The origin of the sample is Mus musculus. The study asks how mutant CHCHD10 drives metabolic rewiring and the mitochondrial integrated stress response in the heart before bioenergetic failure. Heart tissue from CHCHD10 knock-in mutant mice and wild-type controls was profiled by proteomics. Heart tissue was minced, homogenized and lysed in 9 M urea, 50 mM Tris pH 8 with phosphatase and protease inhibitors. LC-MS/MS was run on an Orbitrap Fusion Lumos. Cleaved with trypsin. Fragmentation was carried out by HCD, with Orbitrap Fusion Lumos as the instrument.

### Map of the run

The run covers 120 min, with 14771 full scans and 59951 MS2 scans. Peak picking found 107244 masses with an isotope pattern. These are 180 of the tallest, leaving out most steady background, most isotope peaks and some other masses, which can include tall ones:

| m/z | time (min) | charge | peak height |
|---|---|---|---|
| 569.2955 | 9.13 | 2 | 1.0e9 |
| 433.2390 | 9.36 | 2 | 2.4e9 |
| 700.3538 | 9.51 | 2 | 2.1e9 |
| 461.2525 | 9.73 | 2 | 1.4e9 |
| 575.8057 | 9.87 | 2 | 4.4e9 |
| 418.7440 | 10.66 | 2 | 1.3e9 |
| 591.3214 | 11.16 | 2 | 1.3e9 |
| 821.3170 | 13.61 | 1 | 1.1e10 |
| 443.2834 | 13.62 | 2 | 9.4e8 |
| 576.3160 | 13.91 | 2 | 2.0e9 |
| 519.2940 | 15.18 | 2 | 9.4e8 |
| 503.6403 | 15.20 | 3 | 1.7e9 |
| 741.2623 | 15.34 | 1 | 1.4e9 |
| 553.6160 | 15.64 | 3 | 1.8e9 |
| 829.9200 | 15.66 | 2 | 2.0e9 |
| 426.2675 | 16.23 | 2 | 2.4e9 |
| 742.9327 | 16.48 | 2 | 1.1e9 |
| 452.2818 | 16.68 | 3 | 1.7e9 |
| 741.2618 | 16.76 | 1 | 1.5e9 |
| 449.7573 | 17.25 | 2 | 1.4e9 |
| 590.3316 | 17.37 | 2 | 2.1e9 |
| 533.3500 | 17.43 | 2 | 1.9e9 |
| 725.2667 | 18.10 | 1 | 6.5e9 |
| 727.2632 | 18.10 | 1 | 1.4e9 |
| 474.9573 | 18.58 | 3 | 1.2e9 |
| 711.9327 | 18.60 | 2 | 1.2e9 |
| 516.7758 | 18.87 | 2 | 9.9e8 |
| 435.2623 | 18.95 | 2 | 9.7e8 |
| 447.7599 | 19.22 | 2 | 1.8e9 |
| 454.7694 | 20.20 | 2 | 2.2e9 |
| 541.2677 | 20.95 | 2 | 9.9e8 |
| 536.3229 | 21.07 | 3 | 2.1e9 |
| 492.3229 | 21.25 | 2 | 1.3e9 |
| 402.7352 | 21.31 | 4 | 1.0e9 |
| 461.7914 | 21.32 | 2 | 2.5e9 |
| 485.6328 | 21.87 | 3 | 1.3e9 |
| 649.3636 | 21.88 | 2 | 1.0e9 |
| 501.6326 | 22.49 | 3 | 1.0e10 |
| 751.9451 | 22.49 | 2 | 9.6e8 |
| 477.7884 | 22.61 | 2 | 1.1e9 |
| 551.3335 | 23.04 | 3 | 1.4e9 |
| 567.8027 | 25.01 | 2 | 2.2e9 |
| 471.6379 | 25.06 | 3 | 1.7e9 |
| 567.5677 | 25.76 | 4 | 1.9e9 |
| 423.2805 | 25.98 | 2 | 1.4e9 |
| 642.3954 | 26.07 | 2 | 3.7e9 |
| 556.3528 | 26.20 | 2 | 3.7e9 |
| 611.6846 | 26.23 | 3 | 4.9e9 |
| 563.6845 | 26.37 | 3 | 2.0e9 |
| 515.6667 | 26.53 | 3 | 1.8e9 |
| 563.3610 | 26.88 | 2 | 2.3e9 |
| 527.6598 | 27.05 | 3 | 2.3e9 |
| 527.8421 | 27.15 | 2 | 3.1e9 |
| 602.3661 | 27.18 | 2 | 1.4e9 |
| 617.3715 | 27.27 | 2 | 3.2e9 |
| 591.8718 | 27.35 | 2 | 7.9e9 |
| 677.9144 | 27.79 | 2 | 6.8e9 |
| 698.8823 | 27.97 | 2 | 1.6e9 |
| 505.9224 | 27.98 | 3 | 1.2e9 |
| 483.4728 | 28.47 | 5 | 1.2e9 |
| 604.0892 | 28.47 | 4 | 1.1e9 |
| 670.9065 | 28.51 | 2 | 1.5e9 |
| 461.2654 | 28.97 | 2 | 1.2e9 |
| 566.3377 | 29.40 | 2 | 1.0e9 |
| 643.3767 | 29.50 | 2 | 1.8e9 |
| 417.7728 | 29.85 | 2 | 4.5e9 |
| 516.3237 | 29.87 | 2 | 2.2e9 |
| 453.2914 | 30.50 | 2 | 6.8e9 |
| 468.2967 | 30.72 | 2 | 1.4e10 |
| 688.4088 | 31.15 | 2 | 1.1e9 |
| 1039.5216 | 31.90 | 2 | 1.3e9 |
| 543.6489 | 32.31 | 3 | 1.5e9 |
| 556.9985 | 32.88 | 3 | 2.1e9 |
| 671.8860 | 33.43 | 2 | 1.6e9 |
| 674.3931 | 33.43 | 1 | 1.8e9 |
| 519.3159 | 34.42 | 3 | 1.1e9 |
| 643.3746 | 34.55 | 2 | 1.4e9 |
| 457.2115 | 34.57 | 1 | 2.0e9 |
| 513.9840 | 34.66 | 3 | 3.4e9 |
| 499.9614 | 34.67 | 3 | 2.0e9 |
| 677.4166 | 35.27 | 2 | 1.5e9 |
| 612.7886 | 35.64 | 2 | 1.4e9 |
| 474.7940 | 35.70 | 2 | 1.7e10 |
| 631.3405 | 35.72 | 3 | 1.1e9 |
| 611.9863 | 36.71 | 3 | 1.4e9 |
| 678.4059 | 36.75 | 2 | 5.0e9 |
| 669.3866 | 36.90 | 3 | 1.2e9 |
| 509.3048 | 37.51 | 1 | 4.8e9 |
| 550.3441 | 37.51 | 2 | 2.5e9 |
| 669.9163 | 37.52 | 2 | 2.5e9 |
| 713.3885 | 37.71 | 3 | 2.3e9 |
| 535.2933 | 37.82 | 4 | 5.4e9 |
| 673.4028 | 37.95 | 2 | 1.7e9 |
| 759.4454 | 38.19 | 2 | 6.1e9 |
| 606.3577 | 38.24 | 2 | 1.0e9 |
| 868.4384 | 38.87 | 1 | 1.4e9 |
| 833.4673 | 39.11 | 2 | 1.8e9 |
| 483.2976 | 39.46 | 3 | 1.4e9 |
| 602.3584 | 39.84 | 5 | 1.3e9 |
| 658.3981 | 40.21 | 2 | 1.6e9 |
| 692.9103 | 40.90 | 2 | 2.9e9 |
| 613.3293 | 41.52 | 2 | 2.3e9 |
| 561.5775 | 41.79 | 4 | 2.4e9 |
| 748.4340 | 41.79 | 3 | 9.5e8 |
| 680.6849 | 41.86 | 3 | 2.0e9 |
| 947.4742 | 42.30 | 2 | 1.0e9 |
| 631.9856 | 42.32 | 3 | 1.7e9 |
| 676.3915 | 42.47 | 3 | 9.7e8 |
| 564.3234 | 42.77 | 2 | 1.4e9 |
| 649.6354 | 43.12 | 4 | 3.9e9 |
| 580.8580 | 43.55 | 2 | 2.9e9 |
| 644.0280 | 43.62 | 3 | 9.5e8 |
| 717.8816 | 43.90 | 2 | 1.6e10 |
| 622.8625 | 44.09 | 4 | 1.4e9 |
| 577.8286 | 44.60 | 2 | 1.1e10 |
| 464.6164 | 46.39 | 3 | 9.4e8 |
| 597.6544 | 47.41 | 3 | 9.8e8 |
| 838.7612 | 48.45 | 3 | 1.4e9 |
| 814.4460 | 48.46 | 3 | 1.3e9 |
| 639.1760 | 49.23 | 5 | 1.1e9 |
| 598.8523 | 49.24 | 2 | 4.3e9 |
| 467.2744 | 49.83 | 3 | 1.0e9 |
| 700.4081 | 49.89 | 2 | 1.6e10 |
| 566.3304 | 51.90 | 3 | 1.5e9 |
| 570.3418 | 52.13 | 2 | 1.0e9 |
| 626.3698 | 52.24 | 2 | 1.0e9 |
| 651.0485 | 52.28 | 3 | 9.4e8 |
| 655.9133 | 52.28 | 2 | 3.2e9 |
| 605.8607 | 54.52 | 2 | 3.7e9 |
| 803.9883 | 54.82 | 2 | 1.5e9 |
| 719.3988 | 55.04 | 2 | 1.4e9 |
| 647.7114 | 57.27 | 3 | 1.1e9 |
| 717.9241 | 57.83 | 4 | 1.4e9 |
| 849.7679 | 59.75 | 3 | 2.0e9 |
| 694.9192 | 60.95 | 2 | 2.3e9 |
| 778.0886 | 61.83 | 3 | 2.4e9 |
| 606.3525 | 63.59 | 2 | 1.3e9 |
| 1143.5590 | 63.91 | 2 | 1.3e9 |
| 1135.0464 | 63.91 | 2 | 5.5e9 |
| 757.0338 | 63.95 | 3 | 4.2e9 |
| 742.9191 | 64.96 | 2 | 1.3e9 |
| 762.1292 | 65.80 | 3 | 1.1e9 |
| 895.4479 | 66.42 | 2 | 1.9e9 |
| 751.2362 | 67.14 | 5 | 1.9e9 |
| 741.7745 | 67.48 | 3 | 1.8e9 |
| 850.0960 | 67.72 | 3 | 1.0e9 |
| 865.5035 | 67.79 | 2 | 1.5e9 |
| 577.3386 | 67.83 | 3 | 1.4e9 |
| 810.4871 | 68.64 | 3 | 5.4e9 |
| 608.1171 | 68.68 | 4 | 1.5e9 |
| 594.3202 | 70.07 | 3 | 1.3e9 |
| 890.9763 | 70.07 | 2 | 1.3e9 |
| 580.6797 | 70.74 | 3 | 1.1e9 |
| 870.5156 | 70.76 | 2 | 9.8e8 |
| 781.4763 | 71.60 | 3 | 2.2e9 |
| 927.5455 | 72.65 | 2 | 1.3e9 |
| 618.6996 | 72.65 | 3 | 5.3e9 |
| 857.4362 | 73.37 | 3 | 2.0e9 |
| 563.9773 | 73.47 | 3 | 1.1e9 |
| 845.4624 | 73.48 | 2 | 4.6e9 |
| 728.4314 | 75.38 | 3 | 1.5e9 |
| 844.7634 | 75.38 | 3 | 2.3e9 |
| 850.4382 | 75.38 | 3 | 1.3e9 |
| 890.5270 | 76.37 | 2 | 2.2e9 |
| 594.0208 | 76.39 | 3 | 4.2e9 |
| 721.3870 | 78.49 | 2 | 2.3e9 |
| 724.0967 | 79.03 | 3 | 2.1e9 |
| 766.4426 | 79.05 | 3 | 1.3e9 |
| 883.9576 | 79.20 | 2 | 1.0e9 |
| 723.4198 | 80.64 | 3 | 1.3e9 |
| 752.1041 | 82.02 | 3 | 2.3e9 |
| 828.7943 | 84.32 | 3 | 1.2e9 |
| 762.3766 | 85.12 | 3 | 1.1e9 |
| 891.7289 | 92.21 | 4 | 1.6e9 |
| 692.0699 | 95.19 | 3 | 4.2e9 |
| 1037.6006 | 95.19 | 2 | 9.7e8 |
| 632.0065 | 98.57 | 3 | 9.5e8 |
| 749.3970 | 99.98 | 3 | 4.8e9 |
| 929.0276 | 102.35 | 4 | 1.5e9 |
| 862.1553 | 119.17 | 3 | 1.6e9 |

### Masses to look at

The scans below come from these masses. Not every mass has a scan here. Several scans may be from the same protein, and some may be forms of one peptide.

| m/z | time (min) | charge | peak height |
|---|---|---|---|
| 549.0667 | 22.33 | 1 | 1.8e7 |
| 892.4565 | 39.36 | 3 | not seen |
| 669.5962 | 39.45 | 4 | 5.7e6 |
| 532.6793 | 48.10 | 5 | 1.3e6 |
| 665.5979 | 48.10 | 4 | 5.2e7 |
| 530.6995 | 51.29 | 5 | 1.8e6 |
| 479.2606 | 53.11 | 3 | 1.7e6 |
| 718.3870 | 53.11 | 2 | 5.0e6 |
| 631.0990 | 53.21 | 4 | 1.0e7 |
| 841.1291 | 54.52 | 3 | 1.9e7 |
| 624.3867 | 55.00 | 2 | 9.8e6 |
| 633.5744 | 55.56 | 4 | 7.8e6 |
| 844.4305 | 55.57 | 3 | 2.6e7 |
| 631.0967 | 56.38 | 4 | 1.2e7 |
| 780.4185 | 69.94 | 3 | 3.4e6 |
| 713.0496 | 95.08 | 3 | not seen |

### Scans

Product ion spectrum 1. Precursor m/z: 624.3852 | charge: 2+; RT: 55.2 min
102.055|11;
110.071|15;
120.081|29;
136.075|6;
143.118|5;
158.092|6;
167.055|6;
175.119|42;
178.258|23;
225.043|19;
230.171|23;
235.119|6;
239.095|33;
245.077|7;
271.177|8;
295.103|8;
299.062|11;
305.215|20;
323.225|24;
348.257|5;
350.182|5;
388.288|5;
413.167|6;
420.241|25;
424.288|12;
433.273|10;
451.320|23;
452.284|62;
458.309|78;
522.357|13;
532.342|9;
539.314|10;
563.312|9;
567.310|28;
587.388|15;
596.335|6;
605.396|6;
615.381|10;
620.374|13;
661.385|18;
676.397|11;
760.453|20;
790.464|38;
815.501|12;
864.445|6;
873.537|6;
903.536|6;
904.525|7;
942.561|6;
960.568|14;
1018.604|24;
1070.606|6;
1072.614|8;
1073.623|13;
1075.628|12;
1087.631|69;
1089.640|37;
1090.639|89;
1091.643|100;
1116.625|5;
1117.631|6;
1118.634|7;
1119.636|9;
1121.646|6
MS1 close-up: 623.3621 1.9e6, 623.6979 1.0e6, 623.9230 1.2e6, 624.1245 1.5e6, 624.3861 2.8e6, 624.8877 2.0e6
Possible identities:
1. [TMTpro]-QVEVLSLR, probable
Assignments:
102.055|11 [imm(E)];
110.071|15 [?];
120.081|29 [?];
136.075|6 [?];
143.118|5 [?];
158.092|6 [y1-NH3+];
167.055|6 [?];
175.119|42 [y1+];
178.258|23 [?];
225.043|19 [?];
230.171|23 [?];
235.119|6 [?];
239.095|33 [?];
245.077|7 [?];
271.177|8 [y2-NH3+];
295.103|8 [?];
299.062|11 [?];
305.215|20 [intact tag];
323.225|24 [?];
348.257|5 [?];
350.182|5 [?];
388.288|5 [?];
413.167|6 [?];
420.241|25 [?];
424.288|12 [?];
433.273|10 [b1+];
451.320|23 [?];
452.284|62 [?];
458.309|78 [?];
522.357|13 [?];
532.342|9 [b2+];
539.314|10 [?];
563.312|9 [?];
567.310|28 [?];
587.388|15 [y5+];
596.335|6 [?];
605.396|6 [?];
615.381|10 [parent-H2O++];
620.374|13 [?];
661.385|18 [b3+];
676.397|11 [?];
760.453|20 [b4+];
790.464|38 [?];
815.501|12 [y7+];
864.445|6 [?];
873.537|6 [b5+];
903.536|6 [?];
904.525|7 [?];
942.561|6 [b6-H2O+];
960.568|14 [b6+];
1018.604|24 [?];
1070.606|6 [?];
1072.614|8 [?];
1073.623|13 [?];
1075.628|12 [?];
1087.631|69 [?];
1089.640|37 [?];
1090.639|89 [?];
1091.643|100 [?];
1116.625|5 [?];
1117.631|6 [?];
1118.634|7 [?];
1119.636|9 [?];
1121.646|6 [?]

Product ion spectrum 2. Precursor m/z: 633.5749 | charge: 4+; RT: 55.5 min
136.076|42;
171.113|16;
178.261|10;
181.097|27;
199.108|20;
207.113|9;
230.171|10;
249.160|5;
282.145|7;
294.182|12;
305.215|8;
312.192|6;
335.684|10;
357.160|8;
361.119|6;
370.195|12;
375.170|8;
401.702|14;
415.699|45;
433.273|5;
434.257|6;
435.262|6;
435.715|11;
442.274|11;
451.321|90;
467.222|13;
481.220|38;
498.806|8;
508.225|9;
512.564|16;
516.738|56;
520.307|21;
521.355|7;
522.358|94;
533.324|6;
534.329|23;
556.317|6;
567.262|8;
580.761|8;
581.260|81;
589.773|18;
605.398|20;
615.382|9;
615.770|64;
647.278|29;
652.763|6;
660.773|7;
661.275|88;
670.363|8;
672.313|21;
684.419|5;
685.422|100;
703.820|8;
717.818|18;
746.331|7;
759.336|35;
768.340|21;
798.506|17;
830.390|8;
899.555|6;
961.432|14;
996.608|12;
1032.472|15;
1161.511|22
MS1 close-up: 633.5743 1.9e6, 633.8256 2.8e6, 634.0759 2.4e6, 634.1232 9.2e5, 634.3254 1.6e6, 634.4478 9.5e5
Possible identities:
1. [TMTpro]-HNNC[Carbamidomethyl]MAEC[Carbamidomethyl]LTPTIYAK[TMTpro], confident
Assignments:
136.076|42 [imm(Y)];
171.113|16 [internal-TP-CO];
178.261|10 [?];
181.097|27 [internal-TP-H2O];
199.108|20 [internal-TP];
207.113|9 [?];
230.171|10 [?];
249.160|5 [?];
282.145|7 [?];
294.182|12 [internal-LTP-H2O];
305.215|8 [intact tag];
312.192|6 [internal-LTP];
335.684|10 [b3++];
357.160|8 [internal-C[Carbamidomethyl]LT-H2O];
361.119|6 [internal-AEC[Carbamidomethyl]];
370.195|12 [?];
375.170|8 [internal-C[Carbamidomethyl]LT];
401.702|14 [?];
415.699|45 [b4++];
433.273|5 [?];
434.257|6 [?];
435.262|6 [?];
435.715|11 [?];
442.274|11 [b1+];
451.321|90 [y1+];
467.222|13 [?];
481.220|38 [b5++];
498.806|8 [y6++];
508.225|9 [b6-NH3++];
512.564|16 [?];
516.738|56 [b6++];
520.307|21 [?];
521.355|7 [?];
522.358|94 [y2+];
533.324|6 [?];
534.329|23 [?];
556.317|6 [b2+];
567.262|8 [?];
580.761|8 [?];
581.260|81 [b7++];
589.773|18 [?];
605.398|20 [?];
615.382|9 [?];
615.770|64 [?];
647.278|29 [?];
652.763|6 [b8-NH3++];
660.773|7 [?];
661.275|88 [b8++];
670.363|8 [b3+];
672.313|21 [?];
684.419|5 [?];
685.422|100 [y3+];
703.820|8 [?];
717.818|18 [b9++];
746.331|7 [?];
759.336|35 [b10-H2O++];
768.340|21 [b10++];
798.506|17 [y4+];
830.390|8 [b4+];
899.555|6 [y5+];
961.432|14 [b5+];
996.608|12 [y6+];
1032.472|15 [b6+];
1161.511|22 [b7+]

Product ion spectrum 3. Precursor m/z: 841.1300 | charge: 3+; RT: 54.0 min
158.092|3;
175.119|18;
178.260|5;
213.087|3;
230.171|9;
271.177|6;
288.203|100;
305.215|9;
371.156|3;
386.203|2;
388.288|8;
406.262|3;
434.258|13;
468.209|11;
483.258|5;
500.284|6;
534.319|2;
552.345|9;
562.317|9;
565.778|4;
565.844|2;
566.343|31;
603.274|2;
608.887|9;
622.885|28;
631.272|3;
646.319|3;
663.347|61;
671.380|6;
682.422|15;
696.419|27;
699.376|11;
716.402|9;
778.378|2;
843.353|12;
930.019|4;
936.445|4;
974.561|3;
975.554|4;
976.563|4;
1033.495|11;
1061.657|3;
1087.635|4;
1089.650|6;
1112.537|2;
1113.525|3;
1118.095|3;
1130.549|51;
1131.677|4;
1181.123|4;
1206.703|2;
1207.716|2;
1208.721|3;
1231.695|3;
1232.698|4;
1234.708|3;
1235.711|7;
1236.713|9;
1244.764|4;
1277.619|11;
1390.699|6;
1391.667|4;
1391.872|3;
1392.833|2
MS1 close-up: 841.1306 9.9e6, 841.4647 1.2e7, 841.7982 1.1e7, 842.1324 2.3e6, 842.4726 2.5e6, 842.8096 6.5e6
Possible identities:
1. [TMTpro]-EQHK[TMTpro]LFPPSADYPDLR, confident
Assignments:
158.092|3 [y1-NH3+];
175.119|18 [y1+];
178.260|5 [?];
213.087|3 [internal-PD];
230.171|9 [?];
271.177|6 [y2-NH3+];
288.203|100 [y2+];
305.215|9 [intact tag];
371.156|3 [internal-PSAD];
386.203|2 [y3-NH3+];
388.288|8 [?];
406.262|3 [a1+];
434.258|13 [b1+];
468.209|11 [internal-PPSAD];
483.258|5 [y4-NH3+];
500.284|6 [y4+];
534.319|2 [a2+];
552.345|9 [?];
562.317|9 [b2+];
565.778|4 [y10++];
565.844|2 [?];
566.343|31 [b4++];
603.274|2 [?];
608.887|9 [?];
622.885|28 [b5++];
631.272|3 [internal-PPSADY];
646.319|3 [y5-NH3+];
663.347|61 [y5+];
671.380|6 [a3+];
682.422|15 [?];
696.419|27 [b6++];
699.376|11 [b3+];
716.402|9 [?];
778.378|2 [y6+];
843.353|12 [?];
930.019|4 [b11++];
936.445|4 [y8+];
974.561|3 [?];
975.554|4 [?];
976.563|4 [?];
1033.495|11 [y9+];
1061.657|3 [?];
1087.635|4 [?];
1089.650|6 [?];
1112.537|2 [y10-H2O+];
1113.525|3 [y10-NH3+];
1118.095|3 [?];
1130.549|51 [y10+];
1131.677|4 [b4+];
1181.123|4 [?];
1206.703|2 [?];
1207.716|2 [?];
1208.721|3 [?];
1231.695|3 [?];
1232.698|4 [?];
1234.708|3 [?];
1235.711|7 [?];
1236.713|9 [?];
1244.764|4 [b5+];
1277.619|11 [y11+];
1390.699|6 [y12+];
1391.667|4 [?];
1391.872|3 [?];
1392.833|2 [?]

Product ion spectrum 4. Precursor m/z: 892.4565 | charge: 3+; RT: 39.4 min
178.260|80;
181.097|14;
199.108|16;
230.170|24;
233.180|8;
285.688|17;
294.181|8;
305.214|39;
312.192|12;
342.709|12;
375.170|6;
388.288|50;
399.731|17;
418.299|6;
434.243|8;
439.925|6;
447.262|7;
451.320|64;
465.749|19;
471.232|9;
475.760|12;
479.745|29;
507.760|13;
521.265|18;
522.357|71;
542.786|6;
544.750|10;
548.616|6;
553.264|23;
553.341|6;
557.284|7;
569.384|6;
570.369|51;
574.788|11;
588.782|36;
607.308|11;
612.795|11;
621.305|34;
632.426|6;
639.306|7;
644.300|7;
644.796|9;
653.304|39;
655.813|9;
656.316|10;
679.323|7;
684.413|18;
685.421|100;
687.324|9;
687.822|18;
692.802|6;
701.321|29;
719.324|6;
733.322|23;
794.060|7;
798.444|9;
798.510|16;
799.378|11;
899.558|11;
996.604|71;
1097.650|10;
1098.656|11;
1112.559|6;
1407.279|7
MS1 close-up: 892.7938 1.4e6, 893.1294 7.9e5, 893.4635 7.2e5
Compared with scan 2, the neutral mass is about 144.08 Da heavier. The peaks in common include that scan's y1+, y2+, y3+, y4+, y5+ and y6+. Moved by the same mass, divided by the ion's charge: scan 2's b5++ to 553.264 (b6++ here), b6++ to 588.782 (b7++ here), b7++ to 653.304 (b8++ here), b8++ to 733.322 (b9++ here).
Possible identities:
1. [TMTpro]-KHNNC[Carbamidomethyl]M[Oxidation]AEC[Carbamidomethyl]LTPTIYAK[TMTpro], likely
2. K[TMTpro]HNNC[Carbamidomethyl]M[Oxidation]AEC[Carbamidomethyl]LTPTIYAK[TMTpro], unlikely
Assignments (top candidate):
178.260|80 [?];
181.097|14 [internal-TP-H2O];
199.108|16 [internal-TP];
230.170|24 [?];
233.180|8 [?];
285.688|17 [b2++];
294.181|8 [internal-LTP-H2O];
305.214|39 [intact tag];
312.192|12 [internal-LTP];
342.709|12 [b3++];
375.170|6 [internal-C[Carbamidomethyl]LT];
388.288|50 [?];
399.731|17 [b4++];
418.299|6 [?];
434.243|8 [?];
439.925|6 [?];
447.262|7 [?];
451.320|64 [y1+];
465.749|19 [?];
471.232|9 [b5-NH3++];
475.760|12 [?];
479.745|29 [b5++];
507.760|13 [?];
521.265|18 [?];
522.357|71 [y2+];
542.786|6 [?];
544.750|10 [b6-NH3++];
548.616|6 [?];
553.264|23 [b6++];
553.341|6 [b2-NH3+];
557.284|7 [?];
569.384|6 [?];
570.369|51 [b2+];
574.788|11 [?];
588.782|36 [b7++];
607.308|11 [?];
612.795|11 [?];
621.305|34 [?];
632.426|6 [?];
639.306|7 [?];
644.300|7 [b8-H2O++];
644.796|9 [b8-NH3++];
653.304|39 [b8++];
655.813|9 [?];
656.316|10 [?];
679.323|7 [?];
684.413|18 [b3+];
685.421|100 [y3+];
687.324|9 [?];
687.822|18 [?];
692.802|6 [?];
701.321|29 [?];
719.324|6 [?];
733.322|23 [b9++];
794.060|7 [?];
798.444|9 [?];
798.510|16 [y4+];
799.378|11 [?];
899.558|11 [y5+];
996.604|71 [y6+];
1097.650|10 [y7+];
1098.656|11 [y7+ isotope];
1112.559|6 [b7-CH4SO+];
1407.279|7 [?]

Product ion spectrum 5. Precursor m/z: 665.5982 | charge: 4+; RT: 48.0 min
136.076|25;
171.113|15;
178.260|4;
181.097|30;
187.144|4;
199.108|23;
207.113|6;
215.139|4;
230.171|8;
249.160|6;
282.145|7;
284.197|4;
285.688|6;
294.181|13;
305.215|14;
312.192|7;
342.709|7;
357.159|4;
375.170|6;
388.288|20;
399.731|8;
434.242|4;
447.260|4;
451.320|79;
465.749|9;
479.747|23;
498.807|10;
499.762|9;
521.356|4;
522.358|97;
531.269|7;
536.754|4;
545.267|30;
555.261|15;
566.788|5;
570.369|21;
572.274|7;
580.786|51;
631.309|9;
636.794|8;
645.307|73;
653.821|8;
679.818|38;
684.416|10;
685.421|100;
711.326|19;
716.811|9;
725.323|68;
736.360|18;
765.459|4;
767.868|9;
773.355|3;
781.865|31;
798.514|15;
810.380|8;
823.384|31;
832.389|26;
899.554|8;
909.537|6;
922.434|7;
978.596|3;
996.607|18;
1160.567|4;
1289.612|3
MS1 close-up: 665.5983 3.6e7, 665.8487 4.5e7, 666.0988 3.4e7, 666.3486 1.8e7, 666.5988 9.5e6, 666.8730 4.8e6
Compared with scan 2, the neutral mass is about 128.09 Da heavier. Shared peaks include that scan's y1+, y2+, y3+, y5+, y6+ and y6++. Moved by the same mass, divided by the ion's charge: that scan's b1+ to 570.369 (b2+ here), b2+ to 684.416 (b3+ here), b3++ to 399.731 (b4++ here), b4++ to 479.747 (b5++ here), b5++ to 545.267 (b6++ here).
Possible identities:
1. K[TMTpro]HNNC[Carbamidomethyl]MAEC[Carbamidomethyl]LTPTIYAK[TMTpro], likely
2. [TMTpro]-KHNNC[Carbamidomethyl]MAEC[Carbamidomethyl]LTPTIYAK[TMTpro], unlikely
Assignments (top candidate):
136.076|25 [imm(Y)];
171.113|15 [internal-TP-CO];
178.260|4 [?];
181.097|30 [internal-TP-H2O];
187.144|4 [internal-LT-CO];
199.108|23 [internal-TP];
207.113|6 [?];
215.139|4 [internal-LT];
230.171|8 [?];
249.160|6 [?];
282.145|7 [?];
284.197|4 [?];
285.688|6 [b2++];
294.181|13 [internal-LTP-H2O];
305.215|14 [intact tag];
312.192|7 [internal-LTP];
342.709|7 [b3++];
357.159|4 [internal-C[Carbamidomethyl]LT-H2O];
375.170|6 [internal-C[Carbamidomethyl]LT];
388.288|20 [?];
399.731|8 [b4++];
434.242|4 [?];
447.260|4 [?];
451.320|79 [y1+];
465.749|9 [?];
479.747|23 [b5++];
498.807|10 [y6++];
499.762|9 [?];
521.356|4 [?];
522.358|97 [y2+];
531.269|7 [?];
536.754|4 [b6-NH3++];
545.267|30 [b6++];
555.261|15 [b11+++];
566.788|5 [?];
570.369|21 [b2+];
572.274|7 [b7-NH3++];
580.786|51 [b7++];
631.309|9 [?];
636.794|8 [b8-NH3++];
645.307|73 [b8++];
653.821|8 [?];
679.818|38 [?];
684.416|10 [b3+];
685.421|100 [y3+];
711.326|19 [?];
716.811|9 [b9-NH3++];
725.323|68 [b9++];
736.360|18 [?];
765.459|4 [?];
767.868|9 [?];
773.355|3 [b10-NH3++];
781.865|31 [b10++];
798.514|15 [?];
810.380|8 [?];
823.384|31 [b11-H2O++];
832.389|26 [b11++];
899.554|8 [y5+];
909.537|6 [?];
922.434|7 [b13-H2O++];
978.596|3 [y6-H2O+];
996.607|18 [y6+];
1160.567|4 [b7+];
1289.612|3 [b8+]

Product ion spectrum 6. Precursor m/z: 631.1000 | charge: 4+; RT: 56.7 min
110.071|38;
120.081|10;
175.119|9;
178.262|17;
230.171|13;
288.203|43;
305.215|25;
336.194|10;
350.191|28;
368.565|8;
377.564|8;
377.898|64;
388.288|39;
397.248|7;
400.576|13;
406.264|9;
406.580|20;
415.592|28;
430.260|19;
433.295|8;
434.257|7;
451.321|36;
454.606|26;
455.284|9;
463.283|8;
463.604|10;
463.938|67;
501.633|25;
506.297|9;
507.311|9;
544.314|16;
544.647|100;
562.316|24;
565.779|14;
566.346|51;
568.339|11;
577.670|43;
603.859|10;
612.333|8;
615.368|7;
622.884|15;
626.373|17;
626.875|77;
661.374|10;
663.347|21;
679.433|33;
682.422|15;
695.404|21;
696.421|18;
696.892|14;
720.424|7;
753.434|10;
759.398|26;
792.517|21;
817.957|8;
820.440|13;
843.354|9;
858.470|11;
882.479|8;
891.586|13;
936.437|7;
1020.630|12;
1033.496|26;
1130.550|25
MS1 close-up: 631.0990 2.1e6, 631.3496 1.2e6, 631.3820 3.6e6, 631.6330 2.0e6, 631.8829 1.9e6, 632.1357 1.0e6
The same neutral mass as scan 3, at another charge, but 3 min later. Recurring here: scan 3's b6++, y1+, y2+, y5+, y8+, y9+, y10+ and y10++.
Possible identities:
1. [TMTpro]-EQHK[TMTpro]LFPPSADYPDLR, confident
Assignments:
110.071|38 [imm(H)];
120.081|10 [imm(F)];
175.119|9 [y1+];
178.262|17 [?];
230.171|13 [?];
288.203|43 [y2+];
305.215|25 [intact tag];
336.194|10 [?];
350.191|28 [b3++];
368.565|8 [?];
377.564|8 [?];
377.898|64 [b4+++];
388.288|39 [?];
397.248|7 [?];
400.576|13 [?];
406.264|9 [a1+];
406.580|20 [?];
415.592|28 [b5+++];
430.260|19 [?];
433.295|8 [?];
434.257|7 [b1+];
451.321|36 [?];
454.606|26 [?];
455.284|9 [?];
463.283|8 [?];
463.604|10 [?];
463.938|67 [?];
501.633|25 [?];
506.297|9 [?];
507.311|9 [?];
544.314|16 [?];
544.647|100 [?];
562.316|24 [b2+];
565.779|14 [y10++];
566.346|51 [b4++];
568.339|11 [?];
577.670|43 [?];
603.859|10 [?];
612.333|8 [?];
615.368|7 [?];
622.884|15 [b5++];
626.373|17 [?];
626.875|77 [?];
661.374|10 [?];
663.347|21 [y5+];
679.433|33 [?];
682.422|15 [?];
695.404|21 [?];
696.421|18 [b6++];
696.892|14 [?];
720.424|7 [?];
753.434|10 [?];
759.398|26 [?];
792.517|21 [?];
817.957|8 [?];
820.440|13 [?];
843.354|9 [?];
858.470|11 [?];
882.479|8 [?];
891.586|13 [?];
936.437|7 [y8+];
1020.630|12 [?];
1033.496|26 [y9+];
1130.550|25 [y10+]
Probably mixed in: [TMTpro]-TTPTDK[TMTpro]HIEVLIDK[TMTpro], charge 4, m/z 631.38; its peaks: 451.321 y1+, 507.311 b2+, 679.433 y3+, 792.517 y4+, 820.440 b5+, 891.586 y5+, 1020.630 y6+

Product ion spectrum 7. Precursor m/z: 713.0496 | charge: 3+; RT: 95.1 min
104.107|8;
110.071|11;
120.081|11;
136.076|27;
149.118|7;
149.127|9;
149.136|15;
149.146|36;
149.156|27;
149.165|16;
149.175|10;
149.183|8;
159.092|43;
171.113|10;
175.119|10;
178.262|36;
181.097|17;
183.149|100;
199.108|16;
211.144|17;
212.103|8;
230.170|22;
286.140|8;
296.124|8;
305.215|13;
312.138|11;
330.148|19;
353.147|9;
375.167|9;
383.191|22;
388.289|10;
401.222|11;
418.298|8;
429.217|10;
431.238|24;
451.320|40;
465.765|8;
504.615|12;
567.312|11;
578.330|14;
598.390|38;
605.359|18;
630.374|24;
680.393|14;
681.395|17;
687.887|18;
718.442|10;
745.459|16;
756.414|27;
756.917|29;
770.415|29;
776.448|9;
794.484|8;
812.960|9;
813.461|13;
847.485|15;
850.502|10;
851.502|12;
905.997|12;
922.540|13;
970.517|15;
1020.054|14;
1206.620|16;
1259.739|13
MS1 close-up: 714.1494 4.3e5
Possible identities:
1. [TMTpro]-VNSLETEEWFFK[TMTpro], likely
Assignments:
104.107|8 [?];
110.071|11 [?];
120.081|11 [imm(F)];
136.076|27 [?];
149.118|7 [?];
149.127|9 [?];
149.136|15 [?];
149.146|36 [?];
149.156|27 [?];
149.165|16 [?];
149.175|10 [?];
149.183|8 [?];
159.092|43 [imm(W)];
171.113|10 [?];
175.119|10 [?];
178.262|36 [?];
181.097|17 [?];
183.149|100 [?];
199.108|16 [?];
211.144|17 [?];
212.103|8 [?];
230.170|22 [?];
286.140|8 [?];
296.124|8 [?];
305.215|13 [intact tag];
312.138|11 [?];
330.148|19 [?];
353.147|9 [?];
375.167|9 [?];
383.191|22 [?];
388.289|10 [?];
401.222|11 [?];
418.298|8 [?];
429.217|10 [?];
431.238|24 [?];
451.320|40 [y1+];
465.765|8 [?];
504.615|12 [?];
567.312|11 [?];
578.330|14 [?];
598.390|38 [y2+];
605.359|18 [b3+];
630.374|24 [?];
680.393|14 [?];
681.395|17 [?];
687.887|18 [?];
718.442|10 [b4+];
745.459|16 [y3+];
756.414|27 [?];
756.917|29 [?];
770.415|29 [?];
776.448|9 [?];
794.484|8 [?];
812.960|9 [?];
813.461|13 [?];
847.485|15 [b5+];
850.502|10 [?];
851.502|12 [?];
905.997|12 [?];
922.540|13 [?];
970.517|15 [?];
1020.054|14 [?];
1206.620|16 [b8+];
1259.739|13 [?]

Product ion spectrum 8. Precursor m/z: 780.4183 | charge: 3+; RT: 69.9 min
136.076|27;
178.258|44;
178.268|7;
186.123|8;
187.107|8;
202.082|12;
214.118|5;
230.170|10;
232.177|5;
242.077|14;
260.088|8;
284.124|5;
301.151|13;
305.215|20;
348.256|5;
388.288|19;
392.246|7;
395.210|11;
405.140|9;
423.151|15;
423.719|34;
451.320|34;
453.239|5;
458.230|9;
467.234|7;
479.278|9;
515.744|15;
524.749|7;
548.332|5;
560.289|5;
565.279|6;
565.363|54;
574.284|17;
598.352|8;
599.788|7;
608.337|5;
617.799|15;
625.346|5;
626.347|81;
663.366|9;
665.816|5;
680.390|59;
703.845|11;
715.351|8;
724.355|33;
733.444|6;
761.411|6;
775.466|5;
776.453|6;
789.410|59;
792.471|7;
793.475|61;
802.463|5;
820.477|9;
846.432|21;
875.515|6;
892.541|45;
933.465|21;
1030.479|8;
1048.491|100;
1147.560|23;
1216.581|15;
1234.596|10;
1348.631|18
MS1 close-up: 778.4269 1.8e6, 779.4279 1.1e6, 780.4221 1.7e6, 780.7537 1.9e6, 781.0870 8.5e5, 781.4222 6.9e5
Possible identities:
1. [TMTpro]-SSFYGSDVSNVVLDNK[TMTpro], confident
Assignments:
136.076|27 [imm(Y)];
178.258|44 [?];
178.268|7 [?];
186.123|8 [internal-NV-CO];
187.107|8 [internal-VS];
202.082|12 [internal-SN];
214.118|5 [internal-NV];
230.170|10 [?];
232.177|5 [?];
242.077|14 [internal-GSD-H2O];
260.088|8 [internal-GSD];
284.124|5 [?];
301.151|13 [internal-VSN];
305.215|20 [intact tag];
348.256|5 [?];
388.288|19 [?];
392.246|7 [b1+];
395.210|11 [?];
405.140|9 [?];
423.151|15 [internal-YGSD];
423.719|34 [?];
451.320|34 [y1+];
453.239|5 [?];
458.230|9 [?];
467.234|7 [?];
479.278|9 [b2+];
515.744|15 [?];
524.749|7 [?];
548.332|5 [y2-NH3+];
560.289|5 [?];
565.279|6 [?];
565.363|54 [y2+];
574.284|17 [?];
598.352|8 [a3+];
599.788|7 [?];
608.337|5 [b3-H2O+];
617.799|15 [?];
625.346|5 [?];
626.347|81 [b3+];
663.366|9 [y3-NH3+];
665.816|5 [?];
680.390|59 [y3+];
703.845|11 [?];
715.351|8 [?];
724.355|33 [?];
733.444|6 [?];
761.411|6 [a4+];
775.466|5 [y4-H2O+];
776.453|6 [y4-NH3+];
789.410|59 [b4+];
792.471|7 [?];
793.475|61 [y4+];
802.463|5 [?];
820.477|9 [?];
846.432|21 [b5+];
875.515|6 [y5-NH3+];
892.541|45 [y5+];
933.465|21 [b6+];
1030.479|8 [b7-H2O+];
1048.491|100 [b7+];
1147.560|23 [b8+];
1216.581|15 [b9-H2O+];
1234.596|10 [b9+];
1348.631|18 [b10+]

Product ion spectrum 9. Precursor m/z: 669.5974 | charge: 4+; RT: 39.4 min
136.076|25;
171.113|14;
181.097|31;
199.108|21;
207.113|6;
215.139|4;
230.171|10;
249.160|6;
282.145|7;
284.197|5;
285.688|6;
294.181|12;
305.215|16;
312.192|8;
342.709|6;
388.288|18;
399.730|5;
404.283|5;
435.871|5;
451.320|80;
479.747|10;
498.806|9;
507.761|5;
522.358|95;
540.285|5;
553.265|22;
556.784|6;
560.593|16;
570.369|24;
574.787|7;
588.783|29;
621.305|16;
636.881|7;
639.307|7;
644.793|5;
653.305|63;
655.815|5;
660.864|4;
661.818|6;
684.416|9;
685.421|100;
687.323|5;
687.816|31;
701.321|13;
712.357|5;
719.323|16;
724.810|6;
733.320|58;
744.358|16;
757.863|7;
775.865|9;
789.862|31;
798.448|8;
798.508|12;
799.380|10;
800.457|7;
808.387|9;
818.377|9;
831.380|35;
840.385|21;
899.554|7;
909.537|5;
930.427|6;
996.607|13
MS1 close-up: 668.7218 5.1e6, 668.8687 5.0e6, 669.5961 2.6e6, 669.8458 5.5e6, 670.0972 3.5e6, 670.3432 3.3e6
Compared with scan 2, this peptide measures about 144.09 Da heavier. Recurring here: that scan's y1+, y2+, y3+, y4+, y5+, y6+ and y6++. Shifted by that mass, divided by the ion's charge: scan 2's b5++ to 553.265 (b6++ here), b6++ to 588.783 (b7++ here), b7++ to 653.305 (b8++ here), b8++ to 733.320 (b9++ here), b9++ to 789.862 (b10++ here).
Possible identities:
1. K[TMTpro]HNNC[Carbamidomethyl]M[Oxidation]AEC[Carbamidomethyl]LTPTIYAK[TMTpro], likely
2. [TMTpro]-KHNNC[Carbamidomethyl]M[Oxidation]AEC[Carbamidomethyl]LTPTIYAK[TMTpro], unlikely
Assignments (top candidate):
136.076|25 [imm(Y)];
171.113|14 [internal-TP-CO];
181.097|31 [internal-TP-H2O];
199.108|21 [internal-TP];
207.113|6 [?];
215.139|4 [internal-LT];
230.171|10 [?];
249.160|6 [?];
282.145|7 [?];
284.197|5 [?];
285.688|6 [b2++];
294.181|12 [internal-LTP-H2O];
305.215|16 [intact tag];
312.192|8 [internal-LTP];
342.709|6 [b3++];
388.288|18 [?];
399.730|5 [b4++];
404.283|5 [?];
435.871|5 [b8+++];
451.320|80 [y1+];
479.747|10 [b5++];
498.806|9 [y6++];
507.761|5 [?];
522.358|95 [y2+];
540.285|5 [?];
553.265|22 [b6++];
556.784|6 [?];
560.593|16 [b11+++];
570.369|24 [b2+];
574.787|7 [?];
588.783|29 [b7++];
621.305|16 [?];
636.881|7 [?];
639.307|7 [?];
644.793|5 [b8-NH3++];
653.305|63 [b8++];
655.815|5 [?];
660.864|4 [?];
661.818|6 [?];
684.416|9 [b3+];
685.421|100 [y3+];
687.323|5 [?];
687.816|31 [?];
701.321|13 [?];
712.357|5 [?];
719.323|16 [?];
724.810|6 [b9-NH3++];
733.320|58 [b9++];
744.358|16 [?];
757.863|7 [?];
775.865|9 [?];
789.862|31 [b10++];
798.448|8 [b4+];
798.508|12 [y4+];
799.380|10 [?];
800.457|7 [?];
808.387|9 [?];
818.377|9 [?];
831.380|35 [b11-H2O++];
840.385|21 [b11++];
899.554|7 [y5+];
909.537|5 [?];
930.427|6 [b13-H2O++];
996.607|13 [y6+]

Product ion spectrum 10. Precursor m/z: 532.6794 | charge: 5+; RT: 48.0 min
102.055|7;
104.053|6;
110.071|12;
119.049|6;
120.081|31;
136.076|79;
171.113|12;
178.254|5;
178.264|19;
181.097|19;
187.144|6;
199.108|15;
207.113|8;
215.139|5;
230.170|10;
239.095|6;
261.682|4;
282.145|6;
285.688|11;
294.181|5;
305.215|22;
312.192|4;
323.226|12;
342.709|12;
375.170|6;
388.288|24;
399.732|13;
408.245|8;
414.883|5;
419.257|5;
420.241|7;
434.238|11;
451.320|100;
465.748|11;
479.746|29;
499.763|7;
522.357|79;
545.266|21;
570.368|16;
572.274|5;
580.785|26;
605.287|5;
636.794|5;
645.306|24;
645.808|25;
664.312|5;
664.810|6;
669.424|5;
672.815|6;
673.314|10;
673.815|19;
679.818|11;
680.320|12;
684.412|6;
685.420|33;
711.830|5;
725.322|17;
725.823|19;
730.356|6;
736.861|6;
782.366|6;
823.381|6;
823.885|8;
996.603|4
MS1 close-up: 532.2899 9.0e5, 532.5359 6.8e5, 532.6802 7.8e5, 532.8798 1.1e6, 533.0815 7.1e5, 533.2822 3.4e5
Compared with scan 2, the neutral mass is about 128.09 Da heavier. Recurring here: scan 2's y1+, y2+, y3+ and y6+. Moved by the same mass, divided by the ion's charge: that scan's b1+ to 570.368 (b2+ here), b2+ to 684.412 (b3+ here), b3++ to 399.732 (b4++ here), b4++ to 479.746 (b5++ here), b5++ to 545.266 (b6++ here).
Possible identities:
1. K[TMTpro]HNNC[Carbamidomethyl]MAEC[Carbamidomethyl]LTPTIYAK[TMTpro], possible
2. [TMTpro]-KHNNC[Carbamidomethyl]MAEC[Carbamidomethyl]LTPTIYAK[TMTpro], possible
Assignments (top candidate):
102.055|7 [imm(E)];
104.053|6 [imm(M)];
110.071|12 [imm(H)];
119.049|6 [?];
120.081|31 [?];
136.076|79 [imm(Y)];
171.113|12 [internal-TP-CO];
178.254|5 [?];
178.264|19 [?];
181.097|19 [internal-TP-H2O];
187.144|6 [internal-LT-CO];
199.108|15 [internal-TP];
207.113|8 [?];
215.139|5 [internal-LT];
230.170|10 [?];
239.095|6 [?];
261.682|4 [y2++];
282.145|6 [?];
285.688|11 [b2++];
294.181|5 [internal-LTP-H2O];
305.215|22 [intact tag];
312.192|4 [internal-LTP];
323.226|12 [?];
342.709|12 [b3++];
375.170|6 [internal-C[Carbamidomethyl]LT];
388.288|24 [?];
399.732|13 [b4++];
408.245|8 [?];
414.883|5 [?];
419.257|5 [?];
420.241|7 [?];
434.238|11 [?];
451.320|100 [y1+];
465.748|11 [?];
479.746|29 [b5++];
499.763|7 [?];
522.357|79 [y2+];
545.266|21 [b6++];
570.368|16 [b2+];
572.274|5 [b7-NH3++];
580.785|26 [b7++];
605.287|5 [?];
636.794|5 [b8-NH3++];
645.306|24 [b8++];
645.808|25 [b8++ isotope];
664.312|5 [?];
664.810|6 [?];
669.424|5 [?];
672.815|6 [?];
673.314|10 [?];
673.815|19 [?];
679.818|11 [?];
680.320|12 [?];
684.412|6 [b3+];
685.420|33 [y3+];
711.830|5 [?];
725.322|17 [b9++];
725.823|19 [b9++ isotope];
730.356|6 [?];
736.861|6 [?];
782.366|6 [?];
823.381|6 [b11-H2O++];
823.885|8 [b11-H2O++ isotope];
996.603|4 [y6+]

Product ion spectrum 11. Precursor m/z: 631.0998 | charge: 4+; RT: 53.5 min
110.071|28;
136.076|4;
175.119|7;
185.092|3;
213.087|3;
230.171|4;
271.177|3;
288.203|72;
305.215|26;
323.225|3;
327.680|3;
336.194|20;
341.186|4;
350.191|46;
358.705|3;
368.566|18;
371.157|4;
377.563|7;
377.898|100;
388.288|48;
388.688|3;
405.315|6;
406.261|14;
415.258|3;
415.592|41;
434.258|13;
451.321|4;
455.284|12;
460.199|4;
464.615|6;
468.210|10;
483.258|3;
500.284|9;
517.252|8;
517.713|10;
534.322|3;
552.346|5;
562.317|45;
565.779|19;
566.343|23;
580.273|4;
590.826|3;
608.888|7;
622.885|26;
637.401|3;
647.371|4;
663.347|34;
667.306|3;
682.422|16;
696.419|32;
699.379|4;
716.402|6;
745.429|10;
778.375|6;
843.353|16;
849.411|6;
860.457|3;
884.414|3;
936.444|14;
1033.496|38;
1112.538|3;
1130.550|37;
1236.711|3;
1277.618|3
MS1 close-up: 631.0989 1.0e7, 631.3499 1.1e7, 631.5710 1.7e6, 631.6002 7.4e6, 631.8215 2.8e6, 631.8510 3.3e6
Same precursor as scan 6, but 3 min earlier. Recurring here: scan 6's b6++, y1+, y2+, y5+, y8+, y9+, y10+ and y10++.
Possible identities:
1. [TMTpro]-EQHK[TMTpro]LFPPSADYPDLR, confident
Assignments:
110.071|28 [imm(H)];
136.076|4 [imm(Y)];
175.119|7 [y1+];
185.092|3 [internal-PS];
213.087|3 [internal-PD];
230.171|4 [?];
271.177|3 [y2-NH3+];
288.203|72 [y2+];
305.215|26 [intact tag];
323.225|3 [?];
327.680|3 [?];
336.194|20 [?];
341.186|4 [b3-H2O++];
350.191|46 [b3++];
358.705|3 [?];
368.566|18 [?];
371.157|4 [internal-PSAD];
377.563|7 [?];
377.898|100 [b4+++];
388.288|48 [?];
388.688|3 [?];
405.315|6 [?];
406.261|14 [a1+];
415.258|3 [?];
415.592|41 [b5+++];
434.258|13 [b1+];
451.321|4 [?];
455.284|12 [?];
460.199|4 [?];
464.615|6 [b6+++];
468.210|10 [internal-PPSAD];
483.258|3 [y4-NH3+];
500.284|9 [y4+];
517.252|8 [y9++];
517.713|10 [?];
534.322|3 [a2+];
552.346|5 [?];
562.317|45 [b2+];
565.779|19 [y10++];
566.343|23 [b4++];
580.273|4 [?];
590.826|3 [?];
608.888|7 [?];
622.885|26 [b5++];
637.401|3 [?];
647.371|4 [?];
663.347|34 [y5+];
667.306|3 [?];
682.422|16 [?];
696.419|32 [b6++];
699.379|4 [b3+];
716.402|6 [?];
745.429|10 [?];
778.375|6 [y6+];
843.353|16 [?];
849.411|6 [y7+];
860.457|3 [?];
884.414|3 [?];
936.444|14 [y8+];
1033.496|38 [y9+];
1112.538|3 [y10-H2O+];
1130.550|37 [y10+];
1236.711|3 [?];
1277.618|3 [y11+]

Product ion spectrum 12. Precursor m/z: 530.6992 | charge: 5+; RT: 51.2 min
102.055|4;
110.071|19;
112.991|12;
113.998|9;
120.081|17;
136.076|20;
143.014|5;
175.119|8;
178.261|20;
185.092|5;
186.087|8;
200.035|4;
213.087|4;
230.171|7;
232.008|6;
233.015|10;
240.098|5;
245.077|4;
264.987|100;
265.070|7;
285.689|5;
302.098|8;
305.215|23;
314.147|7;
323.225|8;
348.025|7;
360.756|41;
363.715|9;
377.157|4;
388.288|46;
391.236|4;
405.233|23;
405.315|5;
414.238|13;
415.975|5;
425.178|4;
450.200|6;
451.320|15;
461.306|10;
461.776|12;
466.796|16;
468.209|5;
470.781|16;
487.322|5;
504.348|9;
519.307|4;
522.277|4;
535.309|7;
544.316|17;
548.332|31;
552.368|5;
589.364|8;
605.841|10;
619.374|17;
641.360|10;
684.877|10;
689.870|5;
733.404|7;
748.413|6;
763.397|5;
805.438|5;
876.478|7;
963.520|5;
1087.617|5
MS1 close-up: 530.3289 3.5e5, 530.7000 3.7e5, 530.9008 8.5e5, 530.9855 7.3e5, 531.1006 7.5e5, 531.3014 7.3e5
Possible identities:
1. EQHK[TMTpro]LFPPSADYPDLRK[TMTpro], confident
Assignments:
102.055|4 [a1+];
110.071|19 [imm(H)];
112.991|12 [?];
113.998|9 [?];
120.081|17 [imm(F)];
136.076|20 [imm(Y)];
143.014|5 [?];
175.119|8 [?];
178.261|20 [?];
185.092|5 [internal-PS];
186.087|8 [?];
200.035|4 [?];
213.087|4 [internal-PD];
230.171|7 [?];
232.008|6 [?];
233.015|10 [?];
240.098|5 [b2-H2O+];
245.077|4 [?];
264.987|100 [?];
265.070|7 [?];
285.689|5 [?];
302.098|8 [?];
305.215|23 [intact tag];
314.147|7 [?];
323.225|8 [?];
348.025|7 [?];
360.756|41 [y3++];
363.715|9 [?];
377.157|4 [b3-H2O+];
388.288|46 [?];
391.236|4 [?];
405.233|23 [b4-H2O++];
405.315|5 [?];
414.238|13 [b4++];
415.975|5 [?];
425.178|4 [?];
450.200|6 [?];
451.320|15 [y1+];
461.306|10 [?];
461.776|12 [b5-H2O++];
466.796|16 [y5++];
468.209|5 [internal-PPSAD];
470.781|16 [b5++];
487.322|5 [?];
504.348|9 [?];
519.307|4 [?];
522.277|4 [?];
535.309|7 [b6-H2O++];
544.316|17 [b6++];
548.332|31 [y6++];
552.368|5 [?];
589.364|8 [?];
605.841|10 [y7++];
619.374|17 [?];
641.360|10 [?];
684.877|10 [b9++];
689.870|5 [?];
733.404|7 [y10++];
748.413|6 [?];
763.397|5 [?];
805.438|5 [?];
876.478|7 [?];
963.520|5 [?];
1087.617|5 [b6+]

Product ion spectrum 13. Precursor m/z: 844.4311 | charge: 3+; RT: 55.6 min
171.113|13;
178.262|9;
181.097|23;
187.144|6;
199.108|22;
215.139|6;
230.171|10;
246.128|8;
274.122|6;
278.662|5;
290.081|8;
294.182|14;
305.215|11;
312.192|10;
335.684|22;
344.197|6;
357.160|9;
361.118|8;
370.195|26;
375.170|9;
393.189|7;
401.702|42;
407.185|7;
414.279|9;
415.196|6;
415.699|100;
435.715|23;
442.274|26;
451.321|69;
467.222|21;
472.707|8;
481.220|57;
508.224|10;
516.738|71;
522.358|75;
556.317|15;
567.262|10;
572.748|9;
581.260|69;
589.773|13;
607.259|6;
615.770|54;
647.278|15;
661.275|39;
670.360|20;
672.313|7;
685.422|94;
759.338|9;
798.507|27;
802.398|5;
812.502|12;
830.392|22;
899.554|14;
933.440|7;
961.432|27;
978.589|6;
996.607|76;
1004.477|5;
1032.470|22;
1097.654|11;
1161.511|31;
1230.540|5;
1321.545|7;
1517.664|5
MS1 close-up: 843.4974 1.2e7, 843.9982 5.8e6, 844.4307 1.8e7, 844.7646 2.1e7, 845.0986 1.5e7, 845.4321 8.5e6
Same neutral mass as scan 2, at another charge and at about the same time. Recurring here: that scan's b7++, b8++, y1+, y2+, y3+, y4+, y5+ and y6+.
Possible identities:
1. [TMTpro]-HNNC[Carbamidomethyl]MAEC[Carbamidomethyl]LTPTIYAK[TMTpro], confident
Assignments:
171.113|13 [internal-TP-CO];
178.262|9 [?];
181.097|23 [internal-TP-H2O];
187.144|6 [internal-LT-CO];
199.108|22 [internal-TP];
215.139|6 [internal-LT];
230.171|10 [?];
246.128|8 [internal-C[Carbamidomethyl]L-CO];
274.122|6 [internal-C[Carbamidomethyl]L];
278.662|5 [b2++];
290.081|8 [internal-EC[Carbamidomethyl]];
294.182|14 [internal-LTP-H2O];
305.215|11 [intact tag];
312.192|10 [internal-LTP];
335.684|22 [b3++];
344.197|6 [?];
357.160|9 [internal-C[Carbamidomethyl]LT-H2O];
361.118|8 [internal-AEC[Carbamidomethyl]];
370.195|26 [?];
375.170|9 [internal-C[Carbamidomethyl]LT];
393.189|7 [?];
401.702|42 [?];
407.185|7 [b4-NH3++];
414.279|9 [a1+];
415.196|6 [?];
415.699|100 [b4++];
435.715|23 [?];
442.274|26 [b1+];
451.321|69 [y1+];
467.222|21 [?];
472.707|8 [b5-NH3++];
481.220|57 [b5++];
508.224|10 [b6-NH3++];
516.738|71 [b6++];
522.358|75 [y2+];
556.317|15 [b2+];
567.262|10 [?];
572.748|9 [b7-NH3++];
581.260|69 [b7++];
589.773|13 [?];
607.259|6 [?];
615.770|54 [?];
647.278|15 [?];
661.275|39 [b8++];
670.360|20 [b3+];
672.313|7 [?];
685.422|94 [y3+];
759.338|9 [b10-H2O++];
798.507|27 [y4+];
802.398|5 [a4+];
812.502|12 [?];
830.392|22 [b4+];
899.554|14 [y5+];
933.440|7 [a5+];
961.432|27 [b5+];
978.589|6 [y6-H2O+];
996.607|76 [y6+];
1004.477|5 [a6+];
1032.470|22 [b6+];
1097.654|11 [y7+];
1161.511|31 [b7+];
1230.540|5 [?];
1321.545|7 [b8+];
1517.664|5 [b10-H2O+]

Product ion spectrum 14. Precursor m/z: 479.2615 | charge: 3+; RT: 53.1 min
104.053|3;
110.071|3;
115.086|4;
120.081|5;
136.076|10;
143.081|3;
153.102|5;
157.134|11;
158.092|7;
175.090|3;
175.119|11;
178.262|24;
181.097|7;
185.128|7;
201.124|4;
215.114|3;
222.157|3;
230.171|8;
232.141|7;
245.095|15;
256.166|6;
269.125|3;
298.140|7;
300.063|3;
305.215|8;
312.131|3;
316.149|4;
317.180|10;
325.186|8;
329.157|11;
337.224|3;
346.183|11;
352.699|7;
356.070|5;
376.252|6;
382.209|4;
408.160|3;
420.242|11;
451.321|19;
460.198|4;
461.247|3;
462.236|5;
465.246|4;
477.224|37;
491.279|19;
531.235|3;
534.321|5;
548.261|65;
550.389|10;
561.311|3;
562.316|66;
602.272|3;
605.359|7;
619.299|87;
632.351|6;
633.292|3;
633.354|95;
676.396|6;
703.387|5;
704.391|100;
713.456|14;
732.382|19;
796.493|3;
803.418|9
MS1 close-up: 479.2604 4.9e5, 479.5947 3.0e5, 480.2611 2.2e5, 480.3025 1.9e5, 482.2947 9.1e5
Possible identities:
1. [TMTpro]-DAAAALAAMNGR, confident
Assignments:
104.053|3 [imm(M)];
110.071|3 [?];
115.086|4 [internal-AA-CO];
120.081|5 [?];
136.076|10 [?];
143.081|3 [internal-AA];
153.102|5 [?];
157.134|11 [internal-AL-CO];
158.092|7 [y1-NH3+];
175.090|3 [?];
175.119|11 [y1+];
178.262|24 [?];
181.097|7 [?];
185.128|7 [internal-AL];
201.124|4 [?];
215.114|3 [y2-NH3+];
222.157|3 [?];
230.171|8 [?];
232.141|7 [y2+];
245.095|15 [?];
256.166|6 [internal-AAL];
269.125|3 [?];
298.140|7 [?];
300.063|3 [?];
305.215|8 [intact tag];
312.131|3 [?];
316.149|4 [?];
317.180|10 [?];
325.186|8 [?];
329.157|11 [y3-NH3+];
337.224|3 [?];
346.183|11 [y3+];
352.699|7 [?];
356.070|5 [?];
376.252|6 [?];
382.209|4 [?];
408.160|3 [?];
420.242|11 [b1+];
451.321|19 [?];
460.198|4 [y4-NH3+];
461.247|3 [?];
462.236|5 [?];
465.246|4 [?];
477.224|37 [y4+];
491.279|19 [b2+];
531.235|3 [y5-NH3+];
534.321|5 [a3+];
548.261|65 [y5+];
550.389|10 [?];
561.311|3 [?];
562.316|66 [b3+];
602.272|3 [y6-NH3+];
605.359|7 [a4+];
619.299|87 [y6+];
632.351|6 [?];
633.292|3 [?];
633.354|95 [b4+];
676.396|6 [a5+];
703.387|5 [?];
704.391|100 [b5+];
713.456|14 [?];
732.382|19 [y7+];
796.493|3 [?];
803.418|9 [y8+]

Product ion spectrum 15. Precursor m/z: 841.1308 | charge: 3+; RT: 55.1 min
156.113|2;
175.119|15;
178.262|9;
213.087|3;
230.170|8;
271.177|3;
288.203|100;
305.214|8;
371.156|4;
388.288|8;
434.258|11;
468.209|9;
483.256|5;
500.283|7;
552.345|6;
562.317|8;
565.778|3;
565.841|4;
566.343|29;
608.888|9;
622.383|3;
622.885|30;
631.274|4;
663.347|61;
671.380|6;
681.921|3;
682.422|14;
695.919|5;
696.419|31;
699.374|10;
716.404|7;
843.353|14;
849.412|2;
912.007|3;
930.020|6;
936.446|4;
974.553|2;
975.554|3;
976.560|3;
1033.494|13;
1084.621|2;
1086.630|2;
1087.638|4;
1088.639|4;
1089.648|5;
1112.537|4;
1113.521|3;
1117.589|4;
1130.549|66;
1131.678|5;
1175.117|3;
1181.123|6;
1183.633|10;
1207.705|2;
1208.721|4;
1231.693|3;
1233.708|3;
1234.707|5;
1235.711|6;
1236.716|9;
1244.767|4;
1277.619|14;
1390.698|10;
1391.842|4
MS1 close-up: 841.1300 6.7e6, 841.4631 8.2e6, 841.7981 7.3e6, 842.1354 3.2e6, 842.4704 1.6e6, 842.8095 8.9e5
Same neutral mass as scan 6, at another charge, but 2 min earlier. The peaks in common include that scan's b6++, y1+, y2+, y5+, y8+, y9+, y10+ and y10++.
Possible identities:
1. [TMTpro]-EQHK[TMTpro]LFPPSADYPDLR, confident
Assignments:
156.113|2 [?];
175.119|15 [y1+];
178.262|9 [?];
213.087|3 [internal-PD];
230.170|8 [?];
271.177|3 [y2-NH3+];
288.203|100 [y2+];
305.214|8 [intact tag];
371.156|4 [internal-PSAD];
388.288|8 [?];
434.258|11 [b1+];
468.209|9 [internal-PPSAD];
483.256|5 [y4-NH3+];
500.283|7 [y4+];
552.345|6 [?];
562.317|8 [b2+];
565.778|3 [y10++];
565.841|4 [?];
566.343|29 [b4++];
608.888|9 [?];
622.383|3 [?];
622.885|30 [b5++];
631.274|4 [internal-PPSADY];
663.347|61 [y5+];
671.380|6 [a3+];
681.921|3 [?];
682.422|14 [?];
695.919|5 [?];
696.419|31 [b6++];
699.374|10 [b3+];
716.404|7 [?];
843.353|14 [?];
849.412|2 [y7+];
912.007|3 [y13++];
930.020|6 [b11++];
936.446|4 [y8+];
974.553|2 [?];
975.554|3 [?];
976.560|3 [?];
1033.494|13 [y9+];
1084.621|2 [?];
1086.630|2 [?];
1087.638|4 [?];
1088.639|4 [?];
1089.648|5 [?];
1112.537|4 [y10-H2O+];
1113.521|3 [y10-NH3+];
1117.589|4 [b14++];
1130.549|66 [y10+];
1131.678|5 [b4+];
1175.117|3 [?];
1181.123|6 [?];
1183.633|10 [?];
1207.705|2 [?];
1208.721|4 [?];
1231.693|3 [?];
1233.708|3 [?];
1234.707|5 [?];
1235.711|6 [?];
1236.716|9 [?];
1244.767|4 [b5+];
1277.619|14 [y11+];
1390.698|10 [y12+];
1391.842|4 [b6+]

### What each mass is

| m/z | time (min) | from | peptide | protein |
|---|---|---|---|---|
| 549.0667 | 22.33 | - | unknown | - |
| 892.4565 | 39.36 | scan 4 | [TMTpro]-KHNNC[Carbamidomethyl]M[Oxidation]AEC[Carbamidomethyl]LTPTIYAK[TMTpro] (site uncertain) | Ckmt2 |
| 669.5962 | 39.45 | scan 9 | K[TMTpro]HNNC[Carbamidomethyl]M[Oxidation]AEC[Carbamidomethyl]LTPTIYAK[TMTpro] (site uncertain) | Ckmt2 |
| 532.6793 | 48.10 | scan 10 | K[TMTpro]HNNC[Carbamidomethyl]MAEC[Carbamidomethyl]LTPTIYAK[TMTpro] (site uncertain) | Ckmt2 |
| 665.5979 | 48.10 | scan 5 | K[TMTpro]HNNC[Carbamidomethyl]MAEC[Carbamidomethyl]LTPTIYAK[TMTpro] (site uncertain) | Ckmt2 |
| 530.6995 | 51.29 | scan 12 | EQHK[TMTpro]LFPPSADYPDLRK[TMTpro] | Ckmt2 |
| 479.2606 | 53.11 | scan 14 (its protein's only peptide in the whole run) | [TMTpro]-DAAAALAAMNGR | Tial1 (rests on one peptide) |
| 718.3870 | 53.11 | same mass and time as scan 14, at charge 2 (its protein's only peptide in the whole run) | [TMTpro]-DAAAALAAMNGR | Tial1 (rests on one peptide) |
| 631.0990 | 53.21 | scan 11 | [TMTpro]-EQHK[TMTpro]LFPPSADYPDLR | Ckmt2 |
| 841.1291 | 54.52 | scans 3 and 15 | [TMTpro]-EQHK[TMTpro]LFPPSADYPDLR | Ckmt2 |
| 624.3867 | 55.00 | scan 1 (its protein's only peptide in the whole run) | [TMTpro]-QVEVLSLR | Smtn (rests on one peptide) |
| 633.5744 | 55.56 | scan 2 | [TMTpro]-HNNC[Carbamidomethyl]MAEC[Carbamidomethyl]LTPTIYAK[TMTpro] | Ckmt2 |
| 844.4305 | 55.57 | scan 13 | [TMTpro]-HNNC[Carbamidomethyl]MAEC[Carbamidomethyl]LTPTIYAK[TMTpro] | Ckmt2 |
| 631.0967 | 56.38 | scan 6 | [TMTpro]-EQHK[TMTpro]LFPPSADYPDLR | Ckmt2 |
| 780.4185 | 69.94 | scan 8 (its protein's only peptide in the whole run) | [TMTpro]-SSFYGSDVSNVVLDNK[TMTpro] | Trak1 (rests on one peptide) |
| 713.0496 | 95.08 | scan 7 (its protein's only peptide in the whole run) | [TMTpro]-VNSLETEEWFFK[TMTpro] (uncertain) | Hck, if the peptide is right (rests on one peptide) |

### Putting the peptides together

- Scans 2, 3, 4, 5, 6, 9, 10, 11, 12, 13 and 15: 4 peptides of Creatine kinase S-type, mitochondrial (Ckmt2, Q6P8J7). These scans cover residues 43-75 of its 419 residues.